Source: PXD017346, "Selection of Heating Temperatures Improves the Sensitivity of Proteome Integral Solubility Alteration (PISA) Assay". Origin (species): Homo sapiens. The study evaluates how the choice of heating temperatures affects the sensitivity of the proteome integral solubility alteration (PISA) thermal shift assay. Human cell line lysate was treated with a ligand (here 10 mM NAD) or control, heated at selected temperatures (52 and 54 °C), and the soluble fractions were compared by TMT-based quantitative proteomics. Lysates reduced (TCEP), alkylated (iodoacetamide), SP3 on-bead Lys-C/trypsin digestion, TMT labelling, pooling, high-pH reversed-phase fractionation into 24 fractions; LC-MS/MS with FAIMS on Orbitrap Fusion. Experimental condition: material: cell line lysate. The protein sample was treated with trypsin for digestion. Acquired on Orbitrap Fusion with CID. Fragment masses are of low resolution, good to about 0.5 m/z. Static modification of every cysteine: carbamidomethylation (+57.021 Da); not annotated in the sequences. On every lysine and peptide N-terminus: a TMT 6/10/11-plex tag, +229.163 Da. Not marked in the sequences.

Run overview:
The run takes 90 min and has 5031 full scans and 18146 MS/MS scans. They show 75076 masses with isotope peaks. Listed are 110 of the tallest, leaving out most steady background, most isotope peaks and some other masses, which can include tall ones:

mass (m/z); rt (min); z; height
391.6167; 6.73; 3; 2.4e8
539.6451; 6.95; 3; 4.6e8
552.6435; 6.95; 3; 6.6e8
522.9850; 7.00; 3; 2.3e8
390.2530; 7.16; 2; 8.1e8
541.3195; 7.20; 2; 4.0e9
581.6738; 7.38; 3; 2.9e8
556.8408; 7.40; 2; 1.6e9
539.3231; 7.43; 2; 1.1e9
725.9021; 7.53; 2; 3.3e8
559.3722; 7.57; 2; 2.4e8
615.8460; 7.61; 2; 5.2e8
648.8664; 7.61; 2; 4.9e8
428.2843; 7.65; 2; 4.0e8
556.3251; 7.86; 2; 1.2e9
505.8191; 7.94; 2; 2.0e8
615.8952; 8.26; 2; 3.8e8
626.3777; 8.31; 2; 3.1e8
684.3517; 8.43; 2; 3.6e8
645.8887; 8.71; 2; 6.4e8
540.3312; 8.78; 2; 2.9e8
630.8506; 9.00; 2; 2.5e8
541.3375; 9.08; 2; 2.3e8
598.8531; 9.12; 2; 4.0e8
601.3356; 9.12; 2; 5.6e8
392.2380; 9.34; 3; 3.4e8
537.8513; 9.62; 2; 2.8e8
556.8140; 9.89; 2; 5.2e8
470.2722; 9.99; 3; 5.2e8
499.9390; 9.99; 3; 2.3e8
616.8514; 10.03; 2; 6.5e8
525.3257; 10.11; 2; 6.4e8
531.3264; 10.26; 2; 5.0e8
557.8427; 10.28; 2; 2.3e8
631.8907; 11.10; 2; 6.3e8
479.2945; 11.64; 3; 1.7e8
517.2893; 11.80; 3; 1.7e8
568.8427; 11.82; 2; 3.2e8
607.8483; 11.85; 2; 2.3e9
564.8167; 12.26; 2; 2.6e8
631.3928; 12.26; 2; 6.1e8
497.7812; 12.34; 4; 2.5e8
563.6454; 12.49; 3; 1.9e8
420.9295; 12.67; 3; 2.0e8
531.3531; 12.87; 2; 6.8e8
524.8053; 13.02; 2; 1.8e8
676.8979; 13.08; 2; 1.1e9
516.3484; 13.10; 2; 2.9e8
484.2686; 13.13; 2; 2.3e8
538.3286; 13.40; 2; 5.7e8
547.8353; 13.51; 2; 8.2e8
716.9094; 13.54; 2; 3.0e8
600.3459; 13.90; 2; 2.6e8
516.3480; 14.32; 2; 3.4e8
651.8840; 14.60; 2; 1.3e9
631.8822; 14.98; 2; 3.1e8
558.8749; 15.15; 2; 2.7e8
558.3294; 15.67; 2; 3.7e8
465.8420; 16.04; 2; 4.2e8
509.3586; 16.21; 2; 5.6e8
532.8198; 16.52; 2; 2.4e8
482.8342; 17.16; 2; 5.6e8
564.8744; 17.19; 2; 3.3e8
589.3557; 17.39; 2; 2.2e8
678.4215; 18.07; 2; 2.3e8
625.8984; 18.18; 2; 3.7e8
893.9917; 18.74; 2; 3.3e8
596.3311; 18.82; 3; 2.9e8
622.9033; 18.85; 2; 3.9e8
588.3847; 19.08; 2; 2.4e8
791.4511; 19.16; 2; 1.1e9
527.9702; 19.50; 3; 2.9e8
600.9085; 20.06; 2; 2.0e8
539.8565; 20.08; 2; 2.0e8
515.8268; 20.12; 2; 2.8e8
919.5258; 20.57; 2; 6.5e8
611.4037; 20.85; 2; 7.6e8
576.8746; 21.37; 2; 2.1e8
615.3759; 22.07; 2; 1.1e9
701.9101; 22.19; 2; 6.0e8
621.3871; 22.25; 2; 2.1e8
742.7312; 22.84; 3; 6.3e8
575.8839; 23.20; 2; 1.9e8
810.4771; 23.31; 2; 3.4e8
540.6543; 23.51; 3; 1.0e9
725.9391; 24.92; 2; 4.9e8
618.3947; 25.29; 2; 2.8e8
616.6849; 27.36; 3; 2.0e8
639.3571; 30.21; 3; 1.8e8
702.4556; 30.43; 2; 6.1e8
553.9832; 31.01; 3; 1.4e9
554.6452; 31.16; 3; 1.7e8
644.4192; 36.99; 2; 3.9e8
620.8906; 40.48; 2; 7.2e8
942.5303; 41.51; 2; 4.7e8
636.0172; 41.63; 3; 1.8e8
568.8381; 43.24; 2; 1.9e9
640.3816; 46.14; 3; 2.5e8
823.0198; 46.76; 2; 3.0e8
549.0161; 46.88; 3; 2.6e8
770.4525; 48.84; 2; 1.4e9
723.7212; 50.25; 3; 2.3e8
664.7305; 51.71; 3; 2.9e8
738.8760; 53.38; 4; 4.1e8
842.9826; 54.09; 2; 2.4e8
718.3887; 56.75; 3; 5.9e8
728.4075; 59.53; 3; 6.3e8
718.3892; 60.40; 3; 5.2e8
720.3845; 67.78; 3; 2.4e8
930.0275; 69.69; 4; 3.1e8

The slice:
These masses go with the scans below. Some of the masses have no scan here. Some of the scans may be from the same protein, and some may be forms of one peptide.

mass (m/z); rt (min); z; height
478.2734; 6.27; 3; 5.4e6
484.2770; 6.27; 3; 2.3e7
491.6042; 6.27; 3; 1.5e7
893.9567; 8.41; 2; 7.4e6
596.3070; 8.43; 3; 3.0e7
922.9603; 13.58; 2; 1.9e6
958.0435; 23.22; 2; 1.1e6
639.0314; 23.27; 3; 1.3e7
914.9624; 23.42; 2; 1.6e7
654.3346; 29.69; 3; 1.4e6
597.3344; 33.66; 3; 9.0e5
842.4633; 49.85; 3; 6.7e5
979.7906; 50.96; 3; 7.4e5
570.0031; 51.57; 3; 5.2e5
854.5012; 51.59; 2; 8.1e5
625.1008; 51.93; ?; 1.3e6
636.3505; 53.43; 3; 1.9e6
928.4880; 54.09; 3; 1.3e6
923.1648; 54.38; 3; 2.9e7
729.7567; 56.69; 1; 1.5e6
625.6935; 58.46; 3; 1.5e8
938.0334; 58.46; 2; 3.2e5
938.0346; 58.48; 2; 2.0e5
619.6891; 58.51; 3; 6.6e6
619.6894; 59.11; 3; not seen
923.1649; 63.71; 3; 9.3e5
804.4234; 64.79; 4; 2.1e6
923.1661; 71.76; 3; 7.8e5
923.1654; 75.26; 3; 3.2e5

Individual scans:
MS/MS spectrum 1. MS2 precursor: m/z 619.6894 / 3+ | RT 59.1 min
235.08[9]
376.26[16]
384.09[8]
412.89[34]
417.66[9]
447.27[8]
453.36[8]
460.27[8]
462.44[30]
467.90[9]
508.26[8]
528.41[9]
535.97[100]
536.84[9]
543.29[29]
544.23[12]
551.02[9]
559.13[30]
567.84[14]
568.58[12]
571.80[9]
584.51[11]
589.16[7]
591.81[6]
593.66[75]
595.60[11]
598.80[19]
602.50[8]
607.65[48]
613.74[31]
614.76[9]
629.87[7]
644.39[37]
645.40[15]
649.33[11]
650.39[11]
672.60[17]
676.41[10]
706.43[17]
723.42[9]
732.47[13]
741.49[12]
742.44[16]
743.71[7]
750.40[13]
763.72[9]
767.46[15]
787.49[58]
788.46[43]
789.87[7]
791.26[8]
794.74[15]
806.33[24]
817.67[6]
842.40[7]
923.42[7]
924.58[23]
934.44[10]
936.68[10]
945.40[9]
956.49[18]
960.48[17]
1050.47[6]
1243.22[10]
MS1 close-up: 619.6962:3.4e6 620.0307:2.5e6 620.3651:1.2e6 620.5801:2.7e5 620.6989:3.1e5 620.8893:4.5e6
Ions assigned:
y5+ 543.29
y6+ +T 644.39
y7+ +P 741.49
y8++ +T(-18.01) 412.89
y9+ +V 923.42
y9++ 462.44
y10++ +F 535.97
y11++ +D 593.66
b2+ +VM 460.27
b4+ +VL 672.60
b5+ +D 787.49
b6+ +F 934.44
b9++ +VT(-18.01)P 607.65
b11++ +TP 706.43
b14++ +LGT 842.40
y11-H2O++ 584.51
b7-H2O++ 508.26
b8++ or b3+ 559.13
parent-H2O+++ 613.74
y5+ isotope 544.23
y6+ isotope 645.40
Best match: VMVLDFVT(-18.01)PTPLGTR - moderate; else VMVLDFVTPT(-18.01)PLGTR - very weak

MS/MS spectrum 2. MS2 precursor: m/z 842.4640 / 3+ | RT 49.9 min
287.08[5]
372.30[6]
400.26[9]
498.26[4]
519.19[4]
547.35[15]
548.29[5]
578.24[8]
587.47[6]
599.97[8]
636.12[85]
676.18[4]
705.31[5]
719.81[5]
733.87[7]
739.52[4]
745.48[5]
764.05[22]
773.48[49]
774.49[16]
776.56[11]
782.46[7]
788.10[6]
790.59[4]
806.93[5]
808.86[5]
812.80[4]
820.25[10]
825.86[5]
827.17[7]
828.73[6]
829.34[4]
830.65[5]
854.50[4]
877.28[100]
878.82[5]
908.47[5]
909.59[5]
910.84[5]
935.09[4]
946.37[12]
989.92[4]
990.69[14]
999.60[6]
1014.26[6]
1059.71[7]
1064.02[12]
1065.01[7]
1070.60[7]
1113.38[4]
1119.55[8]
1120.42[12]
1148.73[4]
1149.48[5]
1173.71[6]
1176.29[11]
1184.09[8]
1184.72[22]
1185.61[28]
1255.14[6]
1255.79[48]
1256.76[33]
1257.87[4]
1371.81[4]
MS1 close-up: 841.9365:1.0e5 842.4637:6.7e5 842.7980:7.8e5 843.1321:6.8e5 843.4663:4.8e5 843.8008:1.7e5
Ions assigned:
y6+ 705.31
y8+ +QI 946.37
y9+ +I 1059.71
y11+ +PV 1255.79
y13++ +RD 764.05
y15++ +PE 877.28
y18++ +FPE 1064.02
y19++ +I 1120.42
b1+ +G 287.08
b2+ +I 400.26
b3+ +F 547.35
b5+ +PE 773.48
b7+ +PE 999.60
b8++ +R 578.24
b9++ +D 636.12
b11++ +PV 733.87
b12++ +I 790.59
b13++ +Q 854.50
b18++ 1119.55
b19++ +L 1176.29
a2+ 372.30
a5+ 745.48
b3+ isotope 548.29
b5+ isotope 774.49
y11+ isotope 1256.76
Best match: GIFPEPERDPVIQICSLGLR - very strong

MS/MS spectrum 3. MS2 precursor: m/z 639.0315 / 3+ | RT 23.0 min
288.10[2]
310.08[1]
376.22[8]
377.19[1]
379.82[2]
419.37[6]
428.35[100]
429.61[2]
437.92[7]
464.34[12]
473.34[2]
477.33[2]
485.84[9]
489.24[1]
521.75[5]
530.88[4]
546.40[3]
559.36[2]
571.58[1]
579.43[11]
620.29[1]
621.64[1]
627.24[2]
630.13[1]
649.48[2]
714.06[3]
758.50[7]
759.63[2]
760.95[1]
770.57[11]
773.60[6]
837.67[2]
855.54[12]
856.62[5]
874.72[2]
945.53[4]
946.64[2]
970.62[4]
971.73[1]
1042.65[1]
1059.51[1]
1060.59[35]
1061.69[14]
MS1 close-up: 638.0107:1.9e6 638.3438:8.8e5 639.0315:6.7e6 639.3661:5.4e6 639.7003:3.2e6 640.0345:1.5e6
Ions assigned:
y1+ +K 376.22
y3+ +GI 546.40
y5+ +PD 758.50
y6+ +P 855.54
y6++ 428.35
y7+ +D 970.62
y7++ 485.84
b3+ +EVT 559.36
b5+ +TL 773.60
b7+ +TA 945.53
b7++ 473.34
b8+ +D 1060.59
b8++ 530.88
b9++ +P 579.43
b12++ +PDG 714.06
b13++ +I 770.57
b7-H2O++ 464.34
y1+ isotope 377.19
y5+ isotope 759.63
b7+ isotope 946.64
y7+ isotope 971.73
b8+ isotope 1061.69
Best match: EVTTLTADPPDGIK - very strong

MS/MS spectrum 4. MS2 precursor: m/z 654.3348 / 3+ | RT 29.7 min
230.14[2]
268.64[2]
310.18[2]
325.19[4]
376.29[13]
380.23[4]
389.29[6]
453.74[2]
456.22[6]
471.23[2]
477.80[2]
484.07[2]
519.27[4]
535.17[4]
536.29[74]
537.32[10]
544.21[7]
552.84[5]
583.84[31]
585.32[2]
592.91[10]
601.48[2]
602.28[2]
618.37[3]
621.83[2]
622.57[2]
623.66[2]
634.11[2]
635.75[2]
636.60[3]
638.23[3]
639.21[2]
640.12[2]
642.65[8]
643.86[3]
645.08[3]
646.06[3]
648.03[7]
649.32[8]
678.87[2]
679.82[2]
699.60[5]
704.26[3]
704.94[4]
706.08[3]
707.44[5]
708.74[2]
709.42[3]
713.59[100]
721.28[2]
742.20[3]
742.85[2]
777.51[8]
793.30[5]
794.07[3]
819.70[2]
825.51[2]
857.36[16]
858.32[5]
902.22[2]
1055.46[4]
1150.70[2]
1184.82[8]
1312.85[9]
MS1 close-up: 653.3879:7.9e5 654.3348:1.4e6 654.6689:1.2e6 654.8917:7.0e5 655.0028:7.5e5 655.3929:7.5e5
Ions assigned:
y1+ +K 376.29
y2+ +C 536.29
y3+ +I 649.32
y4+ +Q 777.51
y4++ 389.29
y5++ +E 453.74
y7++ +PT 552.84
b4+ 857.36
b6+ +PT 1055.46
b7+ +E 1184.82
b7++ 592.91
b8+ +Q 1312.85
b9++ +I 713.59
b7-H2O++ 583.84
y2+ isotope 537.32
b4+ isotope 858.32
Best match: WYYDPTEQICK - very strong

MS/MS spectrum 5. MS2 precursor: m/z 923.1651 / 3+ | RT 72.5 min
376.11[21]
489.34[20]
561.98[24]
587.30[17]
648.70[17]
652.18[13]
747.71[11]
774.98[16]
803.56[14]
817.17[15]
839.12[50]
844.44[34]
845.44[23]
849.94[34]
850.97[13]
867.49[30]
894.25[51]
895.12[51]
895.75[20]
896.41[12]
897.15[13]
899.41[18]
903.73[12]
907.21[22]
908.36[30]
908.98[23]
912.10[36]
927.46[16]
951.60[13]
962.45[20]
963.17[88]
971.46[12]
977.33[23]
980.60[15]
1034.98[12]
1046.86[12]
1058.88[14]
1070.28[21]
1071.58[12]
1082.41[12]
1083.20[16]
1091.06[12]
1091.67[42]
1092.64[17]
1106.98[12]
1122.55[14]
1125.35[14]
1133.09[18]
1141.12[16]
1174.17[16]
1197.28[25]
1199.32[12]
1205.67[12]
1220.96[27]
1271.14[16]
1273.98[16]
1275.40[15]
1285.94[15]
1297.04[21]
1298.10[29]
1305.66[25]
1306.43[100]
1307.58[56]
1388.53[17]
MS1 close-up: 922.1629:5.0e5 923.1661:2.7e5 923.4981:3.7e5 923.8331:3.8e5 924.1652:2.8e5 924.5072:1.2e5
Ions assigned:
y1+ +K 376.11
y2+ +I 489.34
y15++ 951.60
y17++ +QE(+21.98) 1091.06
b3+ +VEE 587.30
b6+ +QE(+21.98)P 963.17
b9+ +ELT 1306.43
b11++ +ST 747.71
b13-H2O++ 844.44
b9+ isotope 1307.58
Best match: VEEQEPELTSTPNFVVEVIK with a sodium ion in place of a proton (+21.982 Da); the site is not settled - very weak

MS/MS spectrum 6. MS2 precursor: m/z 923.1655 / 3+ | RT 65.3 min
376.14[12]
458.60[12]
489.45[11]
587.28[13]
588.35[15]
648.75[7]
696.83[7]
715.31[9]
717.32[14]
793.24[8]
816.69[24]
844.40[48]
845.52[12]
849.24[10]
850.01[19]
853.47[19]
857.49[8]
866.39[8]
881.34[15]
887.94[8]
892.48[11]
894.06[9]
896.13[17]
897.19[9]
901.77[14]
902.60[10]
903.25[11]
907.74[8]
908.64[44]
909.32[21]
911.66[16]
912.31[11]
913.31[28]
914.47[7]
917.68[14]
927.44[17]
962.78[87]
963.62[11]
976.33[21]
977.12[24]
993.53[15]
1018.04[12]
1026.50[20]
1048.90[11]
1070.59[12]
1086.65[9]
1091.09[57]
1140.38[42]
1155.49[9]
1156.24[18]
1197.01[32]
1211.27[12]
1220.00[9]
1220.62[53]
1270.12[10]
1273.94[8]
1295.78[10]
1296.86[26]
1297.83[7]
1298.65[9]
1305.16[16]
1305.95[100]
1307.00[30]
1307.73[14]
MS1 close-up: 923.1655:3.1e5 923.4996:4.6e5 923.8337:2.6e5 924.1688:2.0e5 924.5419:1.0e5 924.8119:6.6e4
Ions assigned: -
Best match: unknown

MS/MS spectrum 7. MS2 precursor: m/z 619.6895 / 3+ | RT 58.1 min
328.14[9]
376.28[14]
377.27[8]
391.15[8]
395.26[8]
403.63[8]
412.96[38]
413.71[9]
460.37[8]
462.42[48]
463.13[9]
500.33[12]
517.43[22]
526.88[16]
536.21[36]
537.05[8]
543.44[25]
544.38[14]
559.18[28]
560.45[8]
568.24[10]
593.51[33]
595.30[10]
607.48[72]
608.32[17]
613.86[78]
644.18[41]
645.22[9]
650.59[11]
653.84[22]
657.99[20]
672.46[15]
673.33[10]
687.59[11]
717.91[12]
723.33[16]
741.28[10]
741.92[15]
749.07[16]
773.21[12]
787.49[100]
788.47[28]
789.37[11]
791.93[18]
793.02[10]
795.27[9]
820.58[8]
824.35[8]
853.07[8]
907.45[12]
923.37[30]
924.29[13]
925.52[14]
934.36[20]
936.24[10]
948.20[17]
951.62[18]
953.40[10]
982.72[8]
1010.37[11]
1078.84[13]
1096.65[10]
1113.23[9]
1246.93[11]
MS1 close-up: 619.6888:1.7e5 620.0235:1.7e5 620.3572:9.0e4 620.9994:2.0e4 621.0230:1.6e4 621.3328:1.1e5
Ions assigned:
y5+ 543.44
y6+ +T 644.18
y7+ +P 741.28
y8+ +T(-18.01) 824.35
y8++ 412.96
y9+ +V 923.37
y9++ 462.42
y10++ +F 536.21
y11++ +D 593.51
b2+ +VM 460.37
b4+ +VL 672.46
b5+ +D 787.49
b6+ +F 934.36
b7++ +V 517.43
b9++ +T(-18.01)P 607.48
b10++ +T 657.99
y8-H2O++ 403.63
b3+ or b8++ 559.18
parent-H2O+++ 613.86
y6+ isotope 645.22
b5+ isotope 788.47
y9+ isotope 924.29
Best match: VMVLDFVT(-18.01)PTPLGTR - weak; else VMVLDFVTPT(-18.01)PLGTR - very weak

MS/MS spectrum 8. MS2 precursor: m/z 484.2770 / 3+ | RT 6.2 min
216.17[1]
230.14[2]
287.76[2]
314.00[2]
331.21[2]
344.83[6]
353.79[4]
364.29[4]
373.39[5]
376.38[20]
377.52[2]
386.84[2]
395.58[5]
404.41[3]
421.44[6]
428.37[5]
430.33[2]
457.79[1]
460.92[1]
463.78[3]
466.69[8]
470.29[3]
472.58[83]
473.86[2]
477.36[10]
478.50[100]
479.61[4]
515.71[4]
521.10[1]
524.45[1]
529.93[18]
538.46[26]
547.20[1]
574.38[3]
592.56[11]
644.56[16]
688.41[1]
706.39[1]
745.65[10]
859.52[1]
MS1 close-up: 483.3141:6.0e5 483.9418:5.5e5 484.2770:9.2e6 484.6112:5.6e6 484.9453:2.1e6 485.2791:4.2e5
Ions assigned:
y1+ +K 376.38
y2+ +T 477.36
y3+ +D 592.56
y4++ +N 353.79
y5++ +T 404.41
b2+ +VV 428.37
b4+ +SE 644.56
b5+ +T 745.65
b5++ 373.39
b6++ +N 430.33
b8++ +DT 538.46
y4-H2O++ 344.83
b6-H2O++ 421.44
parent-H2O+++ 478.50
y1+ isotope 377.52
Best match: VVSETNDTK - very strong

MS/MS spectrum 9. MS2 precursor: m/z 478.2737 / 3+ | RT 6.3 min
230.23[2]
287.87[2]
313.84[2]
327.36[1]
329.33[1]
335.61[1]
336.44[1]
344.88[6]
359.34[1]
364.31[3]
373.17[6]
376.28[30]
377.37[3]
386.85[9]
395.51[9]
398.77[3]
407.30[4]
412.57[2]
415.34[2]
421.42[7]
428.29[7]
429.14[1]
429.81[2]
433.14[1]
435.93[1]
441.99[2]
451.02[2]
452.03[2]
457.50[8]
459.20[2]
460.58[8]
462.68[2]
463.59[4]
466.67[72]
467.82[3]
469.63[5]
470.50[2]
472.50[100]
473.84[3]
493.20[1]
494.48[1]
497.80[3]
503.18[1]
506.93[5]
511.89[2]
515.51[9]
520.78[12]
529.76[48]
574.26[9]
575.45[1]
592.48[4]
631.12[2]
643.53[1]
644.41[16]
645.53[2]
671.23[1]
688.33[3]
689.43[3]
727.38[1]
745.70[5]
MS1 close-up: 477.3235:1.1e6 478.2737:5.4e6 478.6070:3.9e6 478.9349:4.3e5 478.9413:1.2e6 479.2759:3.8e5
Compared with scan 8, the neutral mass is about 18.01 Da lighter. Recurring here: that scan's b2+, b4+ and y1+. Moved by the same mass, divided by the ion's charge: that scan's b8++ to 529.76, y2+ to 459.20, y3+ to 574.26, y4++ to 344.88, y5++ to 395.51.
Ions assigned:
y1+ +K 376.28
y2+ +T(-18.01) 459.20
y3+ +D 574.26
y4+ +N 688.33
y4++ 344.88
y5++ +T 395.51
b2+ +VV 428.29
b3+ +S 515.51
b4+ +E 644.41
b8++ 529.76
parent-H2O+++ 472.50
y1+ isotope 377.37
b2+ isotope 429.14
y3+ isotope 575.45
b4+ isotope 645.53
Best match: VVSETNDT(-18.01)K - moderate; else VVSETND(-18.01)TK - very weak; else VVSET(-18.01)NDTK - very weak

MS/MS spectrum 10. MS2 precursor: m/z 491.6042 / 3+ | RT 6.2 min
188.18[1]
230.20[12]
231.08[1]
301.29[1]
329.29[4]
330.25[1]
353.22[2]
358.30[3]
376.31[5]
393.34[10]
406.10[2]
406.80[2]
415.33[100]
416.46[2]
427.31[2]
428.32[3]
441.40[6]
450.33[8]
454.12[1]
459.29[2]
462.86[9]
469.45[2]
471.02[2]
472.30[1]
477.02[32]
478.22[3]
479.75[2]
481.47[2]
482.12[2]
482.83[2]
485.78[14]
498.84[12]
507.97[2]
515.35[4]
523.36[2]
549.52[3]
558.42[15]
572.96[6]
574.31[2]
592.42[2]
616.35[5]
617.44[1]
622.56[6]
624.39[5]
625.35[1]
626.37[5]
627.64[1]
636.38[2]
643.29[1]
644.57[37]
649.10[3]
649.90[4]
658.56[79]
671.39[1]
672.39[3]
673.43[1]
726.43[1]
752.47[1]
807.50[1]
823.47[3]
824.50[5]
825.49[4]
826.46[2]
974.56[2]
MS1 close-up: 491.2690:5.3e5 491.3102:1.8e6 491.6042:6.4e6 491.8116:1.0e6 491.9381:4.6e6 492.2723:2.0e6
Ions assigned: -
Best match: no reliable match

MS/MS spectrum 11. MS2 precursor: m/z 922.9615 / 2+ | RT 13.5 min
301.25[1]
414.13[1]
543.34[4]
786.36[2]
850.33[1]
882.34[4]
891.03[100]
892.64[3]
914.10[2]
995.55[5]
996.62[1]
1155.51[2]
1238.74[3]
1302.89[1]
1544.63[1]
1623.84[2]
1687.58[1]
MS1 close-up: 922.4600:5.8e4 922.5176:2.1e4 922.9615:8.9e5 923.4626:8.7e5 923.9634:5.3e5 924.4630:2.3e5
Ions assigned:
y6+ 995.55
y7+ +C 1155.51
b1+ +A 301.25
b3+ +LE 543.34
b5+ +M(+15.99)C 850.33
y6+ isotope 996.62
Best match: ALEM(+15.99)CPSCFQK - strong

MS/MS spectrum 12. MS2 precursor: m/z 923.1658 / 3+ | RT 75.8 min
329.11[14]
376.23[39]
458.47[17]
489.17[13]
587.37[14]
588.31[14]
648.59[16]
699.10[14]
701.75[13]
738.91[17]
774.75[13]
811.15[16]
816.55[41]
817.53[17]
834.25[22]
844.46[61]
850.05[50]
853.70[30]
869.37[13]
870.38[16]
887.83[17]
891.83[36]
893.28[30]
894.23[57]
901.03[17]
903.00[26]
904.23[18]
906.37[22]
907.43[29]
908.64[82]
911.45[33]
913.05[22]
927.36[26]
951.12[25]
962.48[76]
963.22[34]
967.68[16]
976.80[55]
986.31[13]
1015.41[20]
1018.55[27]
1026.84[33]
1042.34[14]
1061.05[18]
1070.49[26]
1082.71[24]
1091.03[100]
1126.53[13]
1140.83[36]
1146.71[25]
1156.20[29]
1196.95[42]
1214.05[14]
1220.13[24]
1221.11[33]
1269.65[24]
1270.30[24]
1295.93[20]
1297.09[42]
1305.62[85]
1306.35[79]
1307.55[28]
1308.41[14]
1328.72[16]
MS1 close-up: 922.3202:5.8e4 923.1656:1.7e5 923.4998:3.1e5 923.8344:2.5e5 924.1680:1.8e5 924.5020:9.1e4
Ions assigned:
y1+ +K 376.23
y2+ +I 489.17
y5+ +VEV 816.55
y14++ 903.00
y16++ +E(+21.98)P 1026.84
y17++ +Q 1091.03
y19++ +EE 1220.13
b1+ +V 329.11
b3+ +EE 587.37
b6+ +QE(+21.98)P 963.22
b9+ +ELT 1306.35
b13++ 853.70
b14++ +F 927.36
b15++ +V 976.80
b19++ 1196.95
b11-H2O++ 738.91
b13-H2O++ 844.46
y5+ isotope 817.53
Best match: VEEQEPELTSTPNFVVEVIK with a sodium ion in place of a proton (+21.982 Da) (unlocalised) - strong

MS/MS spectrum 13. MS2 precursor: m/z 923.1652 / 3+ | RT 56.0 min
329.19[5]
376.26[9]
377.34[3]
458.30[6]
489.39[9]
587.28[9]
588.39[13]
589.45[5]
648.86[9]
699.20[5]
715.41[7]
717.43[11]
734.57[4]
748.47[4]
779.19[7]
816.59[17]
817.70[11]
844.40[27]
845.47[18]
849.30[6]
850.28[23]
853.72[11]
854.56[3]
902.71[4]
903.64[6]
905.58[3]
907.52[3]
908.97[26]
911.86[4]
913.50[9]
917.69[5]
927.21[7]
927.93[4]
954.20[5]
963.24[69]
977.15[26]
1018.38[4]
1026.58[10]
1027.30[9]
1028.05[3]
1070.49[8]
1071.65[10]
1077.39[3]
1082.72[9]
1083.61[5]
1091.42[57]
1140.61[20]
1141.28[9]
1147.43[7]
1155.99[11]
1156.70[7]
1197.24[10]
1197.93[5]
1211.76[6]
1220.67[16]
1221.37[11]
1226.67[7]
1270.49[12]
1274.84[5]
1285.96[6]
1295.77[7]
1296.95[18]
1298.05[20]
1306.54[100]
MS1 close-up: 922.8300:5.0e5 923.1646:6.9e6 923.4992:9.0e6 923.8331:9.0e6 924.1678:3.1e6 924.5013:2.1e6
Ions assigned: -
Best match: unassigned

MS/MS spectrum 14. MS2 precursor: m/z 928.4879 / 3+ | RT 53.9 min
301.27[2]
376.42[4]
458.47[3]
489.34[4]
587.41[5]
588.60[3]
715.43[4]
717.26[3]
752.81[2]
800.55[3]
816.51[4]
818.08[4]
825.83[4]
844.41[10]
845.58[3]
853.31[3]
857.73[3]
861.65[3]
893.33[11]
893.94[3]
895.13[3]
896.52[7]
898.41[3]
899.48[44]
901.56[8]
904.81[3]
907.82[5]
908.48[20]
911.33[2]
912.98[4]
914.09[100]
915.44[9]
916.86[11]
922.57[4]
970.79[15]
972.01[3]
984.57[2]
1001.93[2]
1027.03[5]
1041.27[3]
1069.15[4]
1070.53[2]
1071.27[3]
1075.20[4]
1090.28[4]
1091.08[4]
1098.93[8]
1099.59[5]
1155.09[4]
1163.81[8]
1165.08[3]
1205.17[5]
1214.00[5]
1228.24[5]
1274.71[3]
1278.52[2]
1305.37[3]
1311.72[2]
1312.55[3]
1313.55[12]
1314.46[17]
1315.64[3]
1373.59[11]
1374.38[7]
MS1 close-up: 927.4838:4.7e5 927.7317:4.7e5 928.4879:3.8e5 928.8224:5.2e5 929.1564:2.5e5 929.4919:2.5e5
Ions assigned: -
Best match: unassigned

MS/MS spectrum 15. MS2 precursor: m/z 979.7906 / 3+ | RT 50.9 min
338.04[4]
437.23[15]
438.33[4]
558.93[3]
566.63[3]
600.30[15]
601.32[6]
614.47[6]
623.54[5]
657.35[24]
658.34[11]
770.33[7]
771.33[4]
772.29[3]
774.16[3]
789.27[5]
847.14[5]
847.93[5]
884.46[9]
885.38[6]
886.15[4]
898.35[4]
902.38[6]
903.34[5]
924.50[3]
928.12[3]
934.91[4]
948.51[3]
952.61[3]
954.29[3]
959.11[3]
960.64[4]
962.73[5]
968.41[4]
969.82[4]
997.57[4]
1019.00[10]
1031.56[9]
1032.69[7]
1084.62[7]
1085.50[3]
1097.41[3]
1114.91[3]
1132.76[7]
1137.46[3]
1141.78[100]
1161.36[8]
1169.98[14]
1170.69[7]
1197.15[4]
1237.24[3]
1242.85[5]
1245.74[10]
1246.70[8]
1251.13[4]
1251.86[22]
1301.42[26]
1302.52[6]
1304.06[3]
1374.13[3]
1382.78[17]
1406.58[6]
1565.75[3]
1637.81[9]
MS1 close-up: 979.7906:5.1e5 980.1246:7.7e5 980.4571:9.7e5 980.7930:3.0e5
Ions assigned:
y2+ +YR 338.04
y3+ +V 437.23
y4+ +Y 600.30
y5+ +G 657.35
y6+ +L 770.33
y7+ +N 884.46
y8+ +L 997.57
y9+ +S 1084.62
b5+ 789.27
b6+ +L 902.38
b7+ +E 1031.56
b9+ +TL 1245.74
b11+ +CC 1565.75
b19++ 1169.98
b20++ +Y 1251.13
y3+ isotope 438.33
y4+ isotope 601.32
y5+ isotope 658.34
b7+ isotope 1032.69
y9+ isotope 1085.50
b9+ isotope 1246.70
Best match: ENGCVLETLCCAGCSLNLGYVYR - very strong

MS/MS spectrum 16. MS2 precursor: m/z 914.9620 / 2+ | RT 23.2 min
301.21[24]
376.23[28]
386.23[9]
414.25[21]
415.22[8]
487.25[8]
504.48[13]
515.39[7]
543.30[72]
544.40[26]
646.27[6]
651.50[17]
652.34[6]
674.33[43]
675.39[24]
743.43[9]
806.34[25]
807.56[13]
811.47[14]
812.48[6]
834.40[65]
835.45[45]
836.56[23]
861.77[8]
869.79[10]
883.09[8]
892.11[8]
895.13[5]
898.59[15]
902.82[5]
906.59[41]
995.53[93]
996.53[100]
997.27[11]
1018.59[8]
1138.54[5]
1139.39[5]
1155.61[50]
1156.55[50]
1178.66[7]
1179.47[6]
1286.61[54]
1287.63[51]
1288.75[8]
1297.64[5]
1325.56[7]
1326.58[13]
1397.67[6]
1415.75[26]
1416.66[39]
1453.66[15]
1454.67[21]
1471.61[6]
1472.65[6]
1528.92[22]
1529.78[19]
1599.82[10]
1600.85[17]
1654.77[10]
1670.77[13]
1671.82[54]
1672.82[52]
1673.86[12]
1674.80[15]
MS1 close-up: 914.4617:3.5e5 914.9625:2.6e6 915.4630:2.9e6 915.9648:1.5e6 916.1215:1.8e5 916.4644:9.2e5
Relative to scan 11, this peptide measures about 16.00 Da lighter. Recurring here: scan 11's b1+, b3+, y6+ and y7+. Moved by the same mass: that scan's b5+ to 834.40.
Ions assigned:
y1+ +K 376.23
y2+ +Q 504.48
y3+ +F 651.50
y4+ +C 811.47
y5+ +S 898.59
y6+ +P 995.53
y7+ +C 1155.61
y8+ +M 1286.61
y9+ +E 1415.75
b1+ +A 301.21
b2+ +L 414.25
b3+ +E 543.30
b4+ +M 674.33
b5+ +C 834.40
b7+ +PS 1018.59
b8+ +C 1178.66
b9+ +F 1325.56
b10+ +Q 1453.66
y2-NH3+ 487.25
y7-NH3+ 1138.54
y9-H2O+ 1397.67
a2+ 386.23
a3+ 515.39
a4+ 646.27
a9+ 1297.64
b3+ isotope 544.40
y3+ isotope 652.34
b4+ isotope 675.39
y4+ isotope 812.48
b5+ isotope 835.45
b8+ isotope 1179.47
y8+ isotope 1287.63
Best match: ALEMCPSCFQK - very strong

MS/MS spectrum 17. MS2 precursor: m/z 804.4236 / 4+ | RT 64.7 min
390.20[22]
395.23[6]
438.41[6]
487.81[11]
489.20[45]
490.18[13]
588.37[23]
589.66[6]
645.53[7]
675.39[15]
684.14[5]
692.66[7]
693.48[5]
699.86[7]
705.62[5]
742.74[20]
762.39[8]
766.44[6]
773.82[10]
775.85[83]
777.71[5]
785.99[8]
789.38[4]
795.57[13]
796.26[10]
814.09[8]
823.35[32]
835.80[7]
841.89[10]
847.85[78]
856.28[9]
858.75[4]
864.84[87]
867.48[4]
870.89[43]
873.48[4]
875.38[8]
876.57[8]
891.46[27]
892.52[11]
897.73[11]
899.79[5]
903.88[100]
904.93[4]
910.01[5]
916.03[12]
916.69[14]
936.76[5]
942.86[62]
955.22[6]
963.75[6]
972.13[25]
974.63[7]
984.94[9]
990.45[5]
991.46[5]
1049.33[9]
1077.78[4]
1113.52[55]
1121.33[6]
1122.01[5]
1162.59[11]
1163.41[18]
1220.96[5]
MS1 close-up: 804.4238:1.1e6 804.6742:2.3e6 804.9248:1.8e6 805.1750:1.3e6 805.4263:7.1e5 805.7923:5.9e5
Ions assigned:
y3+ +SQR 390.20
y4+ +V 489.20
y5+ +V 588.37
y6+ +S 675.39
y8+ +DT 891.46
y9+ +V 990.45
y13++ 785.99
y18++ 1077.78
y22+++ 856.28
b5+ 762.39
b6+ +L 875.38
b7+ +V 974.63
b7++ 487.81
b13++ 823.35
b14++ +W 916.03
b15++ +H 984.94
b16++ +E 1049.33
b17++ +Q 1113.52
b18++ +V 1162.59
y8-H2O+ 873.48
b13-H2O++ 814.09
y4+ isotope 490.18
y8+ isotope 892.52
Best match: QGYALLVSDLQQVWHEQVDTSVVSQR - very strong

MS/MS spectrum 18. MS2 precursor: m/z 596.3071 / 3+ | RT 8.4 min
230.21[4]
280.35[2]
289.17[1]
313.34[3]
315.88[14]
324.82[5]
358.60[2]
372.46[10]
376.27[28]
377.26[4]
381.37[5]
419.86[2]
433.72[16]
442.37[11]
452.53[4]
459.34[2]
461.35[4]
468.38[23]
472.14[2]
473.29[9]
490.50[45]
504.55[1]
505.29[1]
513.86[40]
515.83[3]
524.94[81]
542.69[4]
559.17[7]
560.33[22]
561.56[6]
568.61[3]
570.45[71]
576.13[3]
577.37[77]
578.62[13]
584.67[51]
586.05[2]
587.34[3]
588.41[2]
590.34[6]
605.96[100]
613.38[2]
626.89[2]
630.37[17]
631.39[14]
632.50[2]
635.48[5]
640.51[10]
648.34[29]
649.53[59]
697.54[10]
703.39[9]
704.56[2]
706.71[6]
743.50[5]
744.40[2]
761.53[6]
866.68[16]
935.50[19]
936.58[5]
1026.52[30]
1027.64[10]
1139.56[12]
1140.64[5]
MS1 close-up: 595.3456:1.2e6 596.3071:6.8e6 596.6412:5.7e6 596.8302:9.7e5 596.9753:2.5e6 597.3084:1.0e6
Ions assigned:
y1+ +K 376.27
y2+ +N 490.50
y3+ +S 577.37
y4+ +A 648.34
y4++ 324.82
y5+ +L 761.53
y5++ 381.37
y6++ +C 461.35
y7++ +Y 542.69
b2+ +QT 459.34
b4+ +ED 703.39
b5+ +Y 866.68
b5++ 433.72
b6+ +C 1026.52
b6++ 513.86
b7+ +L 1139.56
b7++ 570.45
b8++ +A 605.96
b9++ +S 649.53
y2-NH3+ 473.29
y4-H2O+ 630.37
y5-H2O+ 743.50
y5-H2O++ 372.46
b2-NH3+ 442.37
b9-H2O++ 640.51
b10-H2O++ 697.54
a3+ or y3-NH3+ 560.33
y1+ isotope 377.26
b4+ isotope 704.56
y5-H2O+ isotope 744.40
b6+ isotope 1027.64
b7+ isotope 1140.64
Best match: QTEDYCLASNK - very strong

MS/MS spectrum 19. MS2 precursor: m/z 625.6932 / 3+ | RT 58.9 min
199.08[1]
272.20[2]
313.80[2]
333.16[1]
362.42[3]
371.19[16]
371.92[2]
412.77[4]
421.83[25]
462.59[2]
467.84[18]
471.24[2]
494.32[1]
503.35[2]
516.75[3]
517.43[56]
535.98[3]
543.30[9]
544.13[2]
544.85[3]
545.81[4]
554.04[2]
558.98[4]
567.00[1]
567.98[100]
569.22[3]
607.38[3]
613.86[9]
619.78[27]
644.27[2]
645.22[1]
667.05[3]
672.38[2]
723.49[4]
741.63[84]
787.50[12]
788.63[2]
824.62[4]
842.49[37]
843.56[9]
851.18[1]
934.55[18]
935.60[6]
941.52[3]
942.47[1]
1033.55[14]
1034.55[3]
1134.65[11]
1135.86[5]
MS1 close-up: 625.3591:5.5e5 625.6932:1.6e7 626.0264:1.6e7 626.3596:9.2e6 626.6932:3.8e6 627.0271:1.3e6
Ions assigned:
y3+ +GTR 333.16
y5+ +PL 543.30
y6+ +T 644.27
y7+ +P 741.63
y7++ 371.19
y8+ +T 842.49
y8++ 421.83
y9+ +V 941.52
y9++ 471.24
y10++ +F 544.85
b5+ 787.50
b6+ +F 934.55
b6++ 467.84
b7+ +V 1033.55
b7++ 517.43
b8+ +T 1134.65
b8++ 567.98
b10++ +PT 667.05
y7-H2O+ 723.49
y7-H2O++ 362.42
y8-H2O++ 412.77
y10-H2O++ 535.98
b8-H2O++ 558.98
b9-H2O++ 607.38
parent-H2O+++ 619.78
y5+ isotope 544.13
y6+ isotope 645.22
b5+ isotope 788.63
y8+ isotope 843.56
b6+ isotope 935.60
y9+ isotope 942.47
b7+ isotope 1034.55
Best match: VMVLDFVTPTPLGTR - very strong

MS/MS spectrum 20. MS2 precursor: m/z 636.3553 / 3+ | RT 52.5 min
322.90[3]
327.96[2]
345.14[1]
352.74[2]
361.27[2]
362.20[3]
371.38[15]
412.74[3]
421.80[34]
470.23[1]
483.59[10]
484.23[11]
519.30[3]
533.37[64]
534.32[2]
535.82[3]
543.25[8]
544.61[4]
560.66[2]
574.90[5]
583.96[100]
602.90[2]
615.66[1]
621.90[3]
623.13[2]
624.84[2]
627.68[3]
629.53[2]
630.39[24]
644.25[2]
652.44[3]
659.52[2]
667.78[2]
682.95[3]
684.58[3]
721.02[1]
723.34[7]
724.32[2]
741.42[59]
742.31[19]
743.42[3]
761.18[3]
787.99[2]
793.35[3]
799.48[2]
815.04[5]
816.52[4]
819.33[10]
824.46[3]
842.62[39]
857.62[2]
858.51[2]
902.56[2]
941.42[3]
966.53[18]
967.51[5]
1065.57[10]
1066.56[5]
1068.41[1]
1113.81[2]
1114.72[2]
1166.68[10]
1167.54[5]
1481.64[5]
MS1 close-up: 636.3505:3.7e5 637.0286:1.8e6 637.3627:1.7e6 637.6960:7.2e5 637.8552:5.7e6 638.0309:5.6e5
Ions assigned:
y5+ 543.25
y6+ +T 644.25
y6++ 322.90
y7+ +P 741.42
y7++ 371.38
y8+ +T 842.62
y8++ 421.80
y9+ +V 941.42
b5+ 819.33
b6+ +F 966.53
b6++ 484.23
b7+ +V 1065.57
b7++ 533.37
b8+ +T 1166.68
b8++ 583.96
b10++ +PT 682.95
b13++ +PLG 816.52
y7-H2O++ 362.20
y8-H2O+ 824.46
y8-H2O++ 412.74
y10-H2O++ 535.82
b8-H2O++ 574.90
parent-H2O+++ 630.39
y7+ isotope 742.31
b6+ isotope 967.51
b7+ isotope 1066.56
b8+ isotope 1167.54
Best match: VM(+31.99)VLDFVTPTPLGTR - very weak

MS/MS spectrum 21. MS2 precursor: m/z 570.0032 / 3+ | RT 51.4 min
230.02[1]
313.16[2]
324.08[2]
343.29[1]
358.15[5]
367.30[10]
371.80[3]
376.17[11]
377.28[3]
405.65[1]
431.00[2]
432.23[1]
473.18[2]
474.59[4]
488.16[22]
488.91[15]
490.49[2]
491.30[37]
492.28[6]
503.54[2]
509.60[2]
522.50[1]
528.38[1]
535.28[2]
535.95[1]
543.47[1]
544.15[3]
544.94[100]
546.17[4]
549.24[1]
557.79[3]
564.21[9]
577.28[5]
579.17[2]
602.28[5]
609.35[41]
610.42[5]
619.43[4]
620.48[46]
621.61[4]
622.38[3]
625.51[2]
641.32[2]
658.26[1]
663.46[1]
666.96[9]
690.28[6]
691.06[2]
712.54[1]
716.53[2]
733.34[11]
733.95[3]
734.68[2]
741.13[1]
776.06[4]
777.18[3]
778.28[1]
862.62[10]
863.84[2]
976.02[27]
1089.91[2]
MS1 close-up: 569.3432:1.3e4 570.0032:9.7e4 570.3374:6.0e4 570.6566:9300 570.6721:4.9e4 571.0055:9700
Ions assigned:
y1+ +K 376.17
y2+ +D 491.30
y3+ +E 620.48
y4+ +L 733.34
y4++ 367.30
y7++ +GDI 509.60
b3+ +IYA 577.28
b4+ +I 690.28
b6+ +GD 862.62
b8++ +IL 544.94
b9++ +E 609.35
b10++ +D 666.96
b7++ or b2-H2O+ 488.16
parent-H2O+++ 564.21
y1+ isotope 377.28
y2+ isotope 492.28
y3+ isotope 621.61
Best match: IYAIGDILEDK - very strong

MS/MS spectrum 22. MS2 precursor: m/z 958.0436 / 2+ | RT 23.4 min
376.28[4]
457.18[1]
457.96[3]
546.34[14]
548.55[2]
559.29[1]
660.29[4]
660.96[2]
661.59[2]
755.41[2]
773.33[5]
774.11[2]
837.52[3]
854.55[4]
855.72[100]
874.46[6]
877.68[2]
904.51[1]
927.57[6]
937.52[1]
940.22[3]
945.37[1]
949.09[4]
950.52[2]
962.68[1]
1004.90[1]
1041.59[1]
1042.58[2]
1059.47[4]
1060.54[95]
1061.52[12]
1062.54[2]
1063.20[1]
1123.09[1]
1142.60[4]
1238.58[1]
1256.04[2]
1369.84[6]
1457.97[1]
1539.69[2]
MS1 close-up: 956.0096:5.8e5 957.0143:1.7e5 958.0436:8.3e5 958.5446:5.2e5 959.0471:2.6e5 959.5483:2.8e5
Same neutral mass as scan 3, at another charge and at about the same time. Shared peaks include that scan's b5+, b8+, y1+, y3+ and y6+.
Ions assigned:
y1+ +K 376.28
y3+ +GI 546.34
y6+ +PPD 855.72
y9+ +TAD 1142.60
b4+ 660.29
b5+ +L 773.33
b6+ +T 874.46
b8+ +AD 1060.54
b11+ +PPD 1369.84
y6-H2O+ 837.52
b7-H2O+ 927.57
parent-H2O++ 949.09
b8+ isotope 1061.52
Best match: EVTTLTADPPDGIK - very strong

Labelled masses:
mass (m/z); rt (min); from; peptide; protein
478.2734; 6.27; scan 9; VVSETNDT(-18.01)K (site uncertain); KRT18 (or a close relative)
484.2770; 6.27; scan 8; VVSETNDTK; KRT18 (or a close relative)
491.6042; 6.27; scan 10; no label; -
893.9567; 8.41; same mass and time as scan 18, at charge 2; QTEDYCLASNK; SPINT1
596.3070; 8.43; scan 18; QTEDYCLASNK; SPINT1
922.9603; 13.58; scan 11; ALEM(+15.99)CPSCFQK; TTC1
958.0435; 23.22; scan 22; EVTTLTADPPDGIK; UBE2S
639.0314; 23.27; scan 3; EVTTLTADPPDGIK; UBE2S
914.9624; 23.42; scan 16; ALEMCPSCFQK; TTC1
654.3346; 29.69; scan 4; WYYDPTEQICK; SPINT1
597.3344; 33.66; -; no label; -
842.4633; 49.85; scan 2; GIFPEPERDPVIQICSLGLR; POLD1
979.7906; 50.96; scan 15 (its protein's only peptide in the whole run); ENGCVLETLCCAGCSLNLGYVYR; MIS18A (rests on one peptide)
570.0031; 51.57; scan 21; IYAIGDILEDK; TXNRD1
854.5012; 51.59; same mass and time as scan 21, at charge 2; IYAIGDILEDK; TXNRD1
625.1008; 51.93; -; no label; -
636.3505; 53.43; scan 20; VM(+31.99)VLDFVTPTPLGTR (only a guess); TXNRD1, if the peptide is right
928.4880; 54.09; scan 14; no label; -
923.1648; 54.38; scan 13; no label; -
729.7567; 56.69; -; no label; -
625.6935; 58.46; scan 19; VMVLDFVTPTPLGTR; TXNRD1
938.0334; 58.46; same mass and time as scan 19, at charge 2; VMVLDFVTPTPLGTR; TXNRD1
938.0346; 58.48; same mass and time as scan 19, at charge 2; VMVLDFVTPTPLGTR; TXNRD1
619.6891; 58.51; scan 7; VMVLDFVT(-18.01)PTPLGTR (site uncertain); TXNRD1
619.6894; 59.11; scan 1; VMVLDFVT(-18.01)PTPLGTR (uncertain); TXNRD1, if the peptide is right
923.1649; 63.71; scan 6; no label; -
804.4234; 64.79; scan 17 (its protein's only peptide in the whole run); QGYALLVSDLQQVWHEQVDTSVVSQR; NHEJ1 (rests on one peptide)
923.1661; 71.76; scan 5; VEEQEPELTSTPNFVVEVIK and a sodium ion in place of a proton (+21.982 Da), position not fixed by the fragments (only a guess); C1QBP, if the peptide is right
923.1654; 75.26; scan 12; VEEQEPELTSTPNFVVEVIK with a sodium ion in place of a proton (+21.982 Da) (unlocalised); C1QBP

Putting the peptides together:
- Scans 4 and 18: 2 peptides of Kunitz-type protease inhibitor 1 (SPINT1, O43278). These scans cover residues 245-255 and 266-276 of its 529 residues.
- Scans 7, 19 and 21: 2 peptides of Thioredoxin reductase 1, cytoplasmic (TXNRD1, Q16881). These scans cover residues 188-202 and 479-489 of its 649 residues. Scans 1 and 20 may belong here too.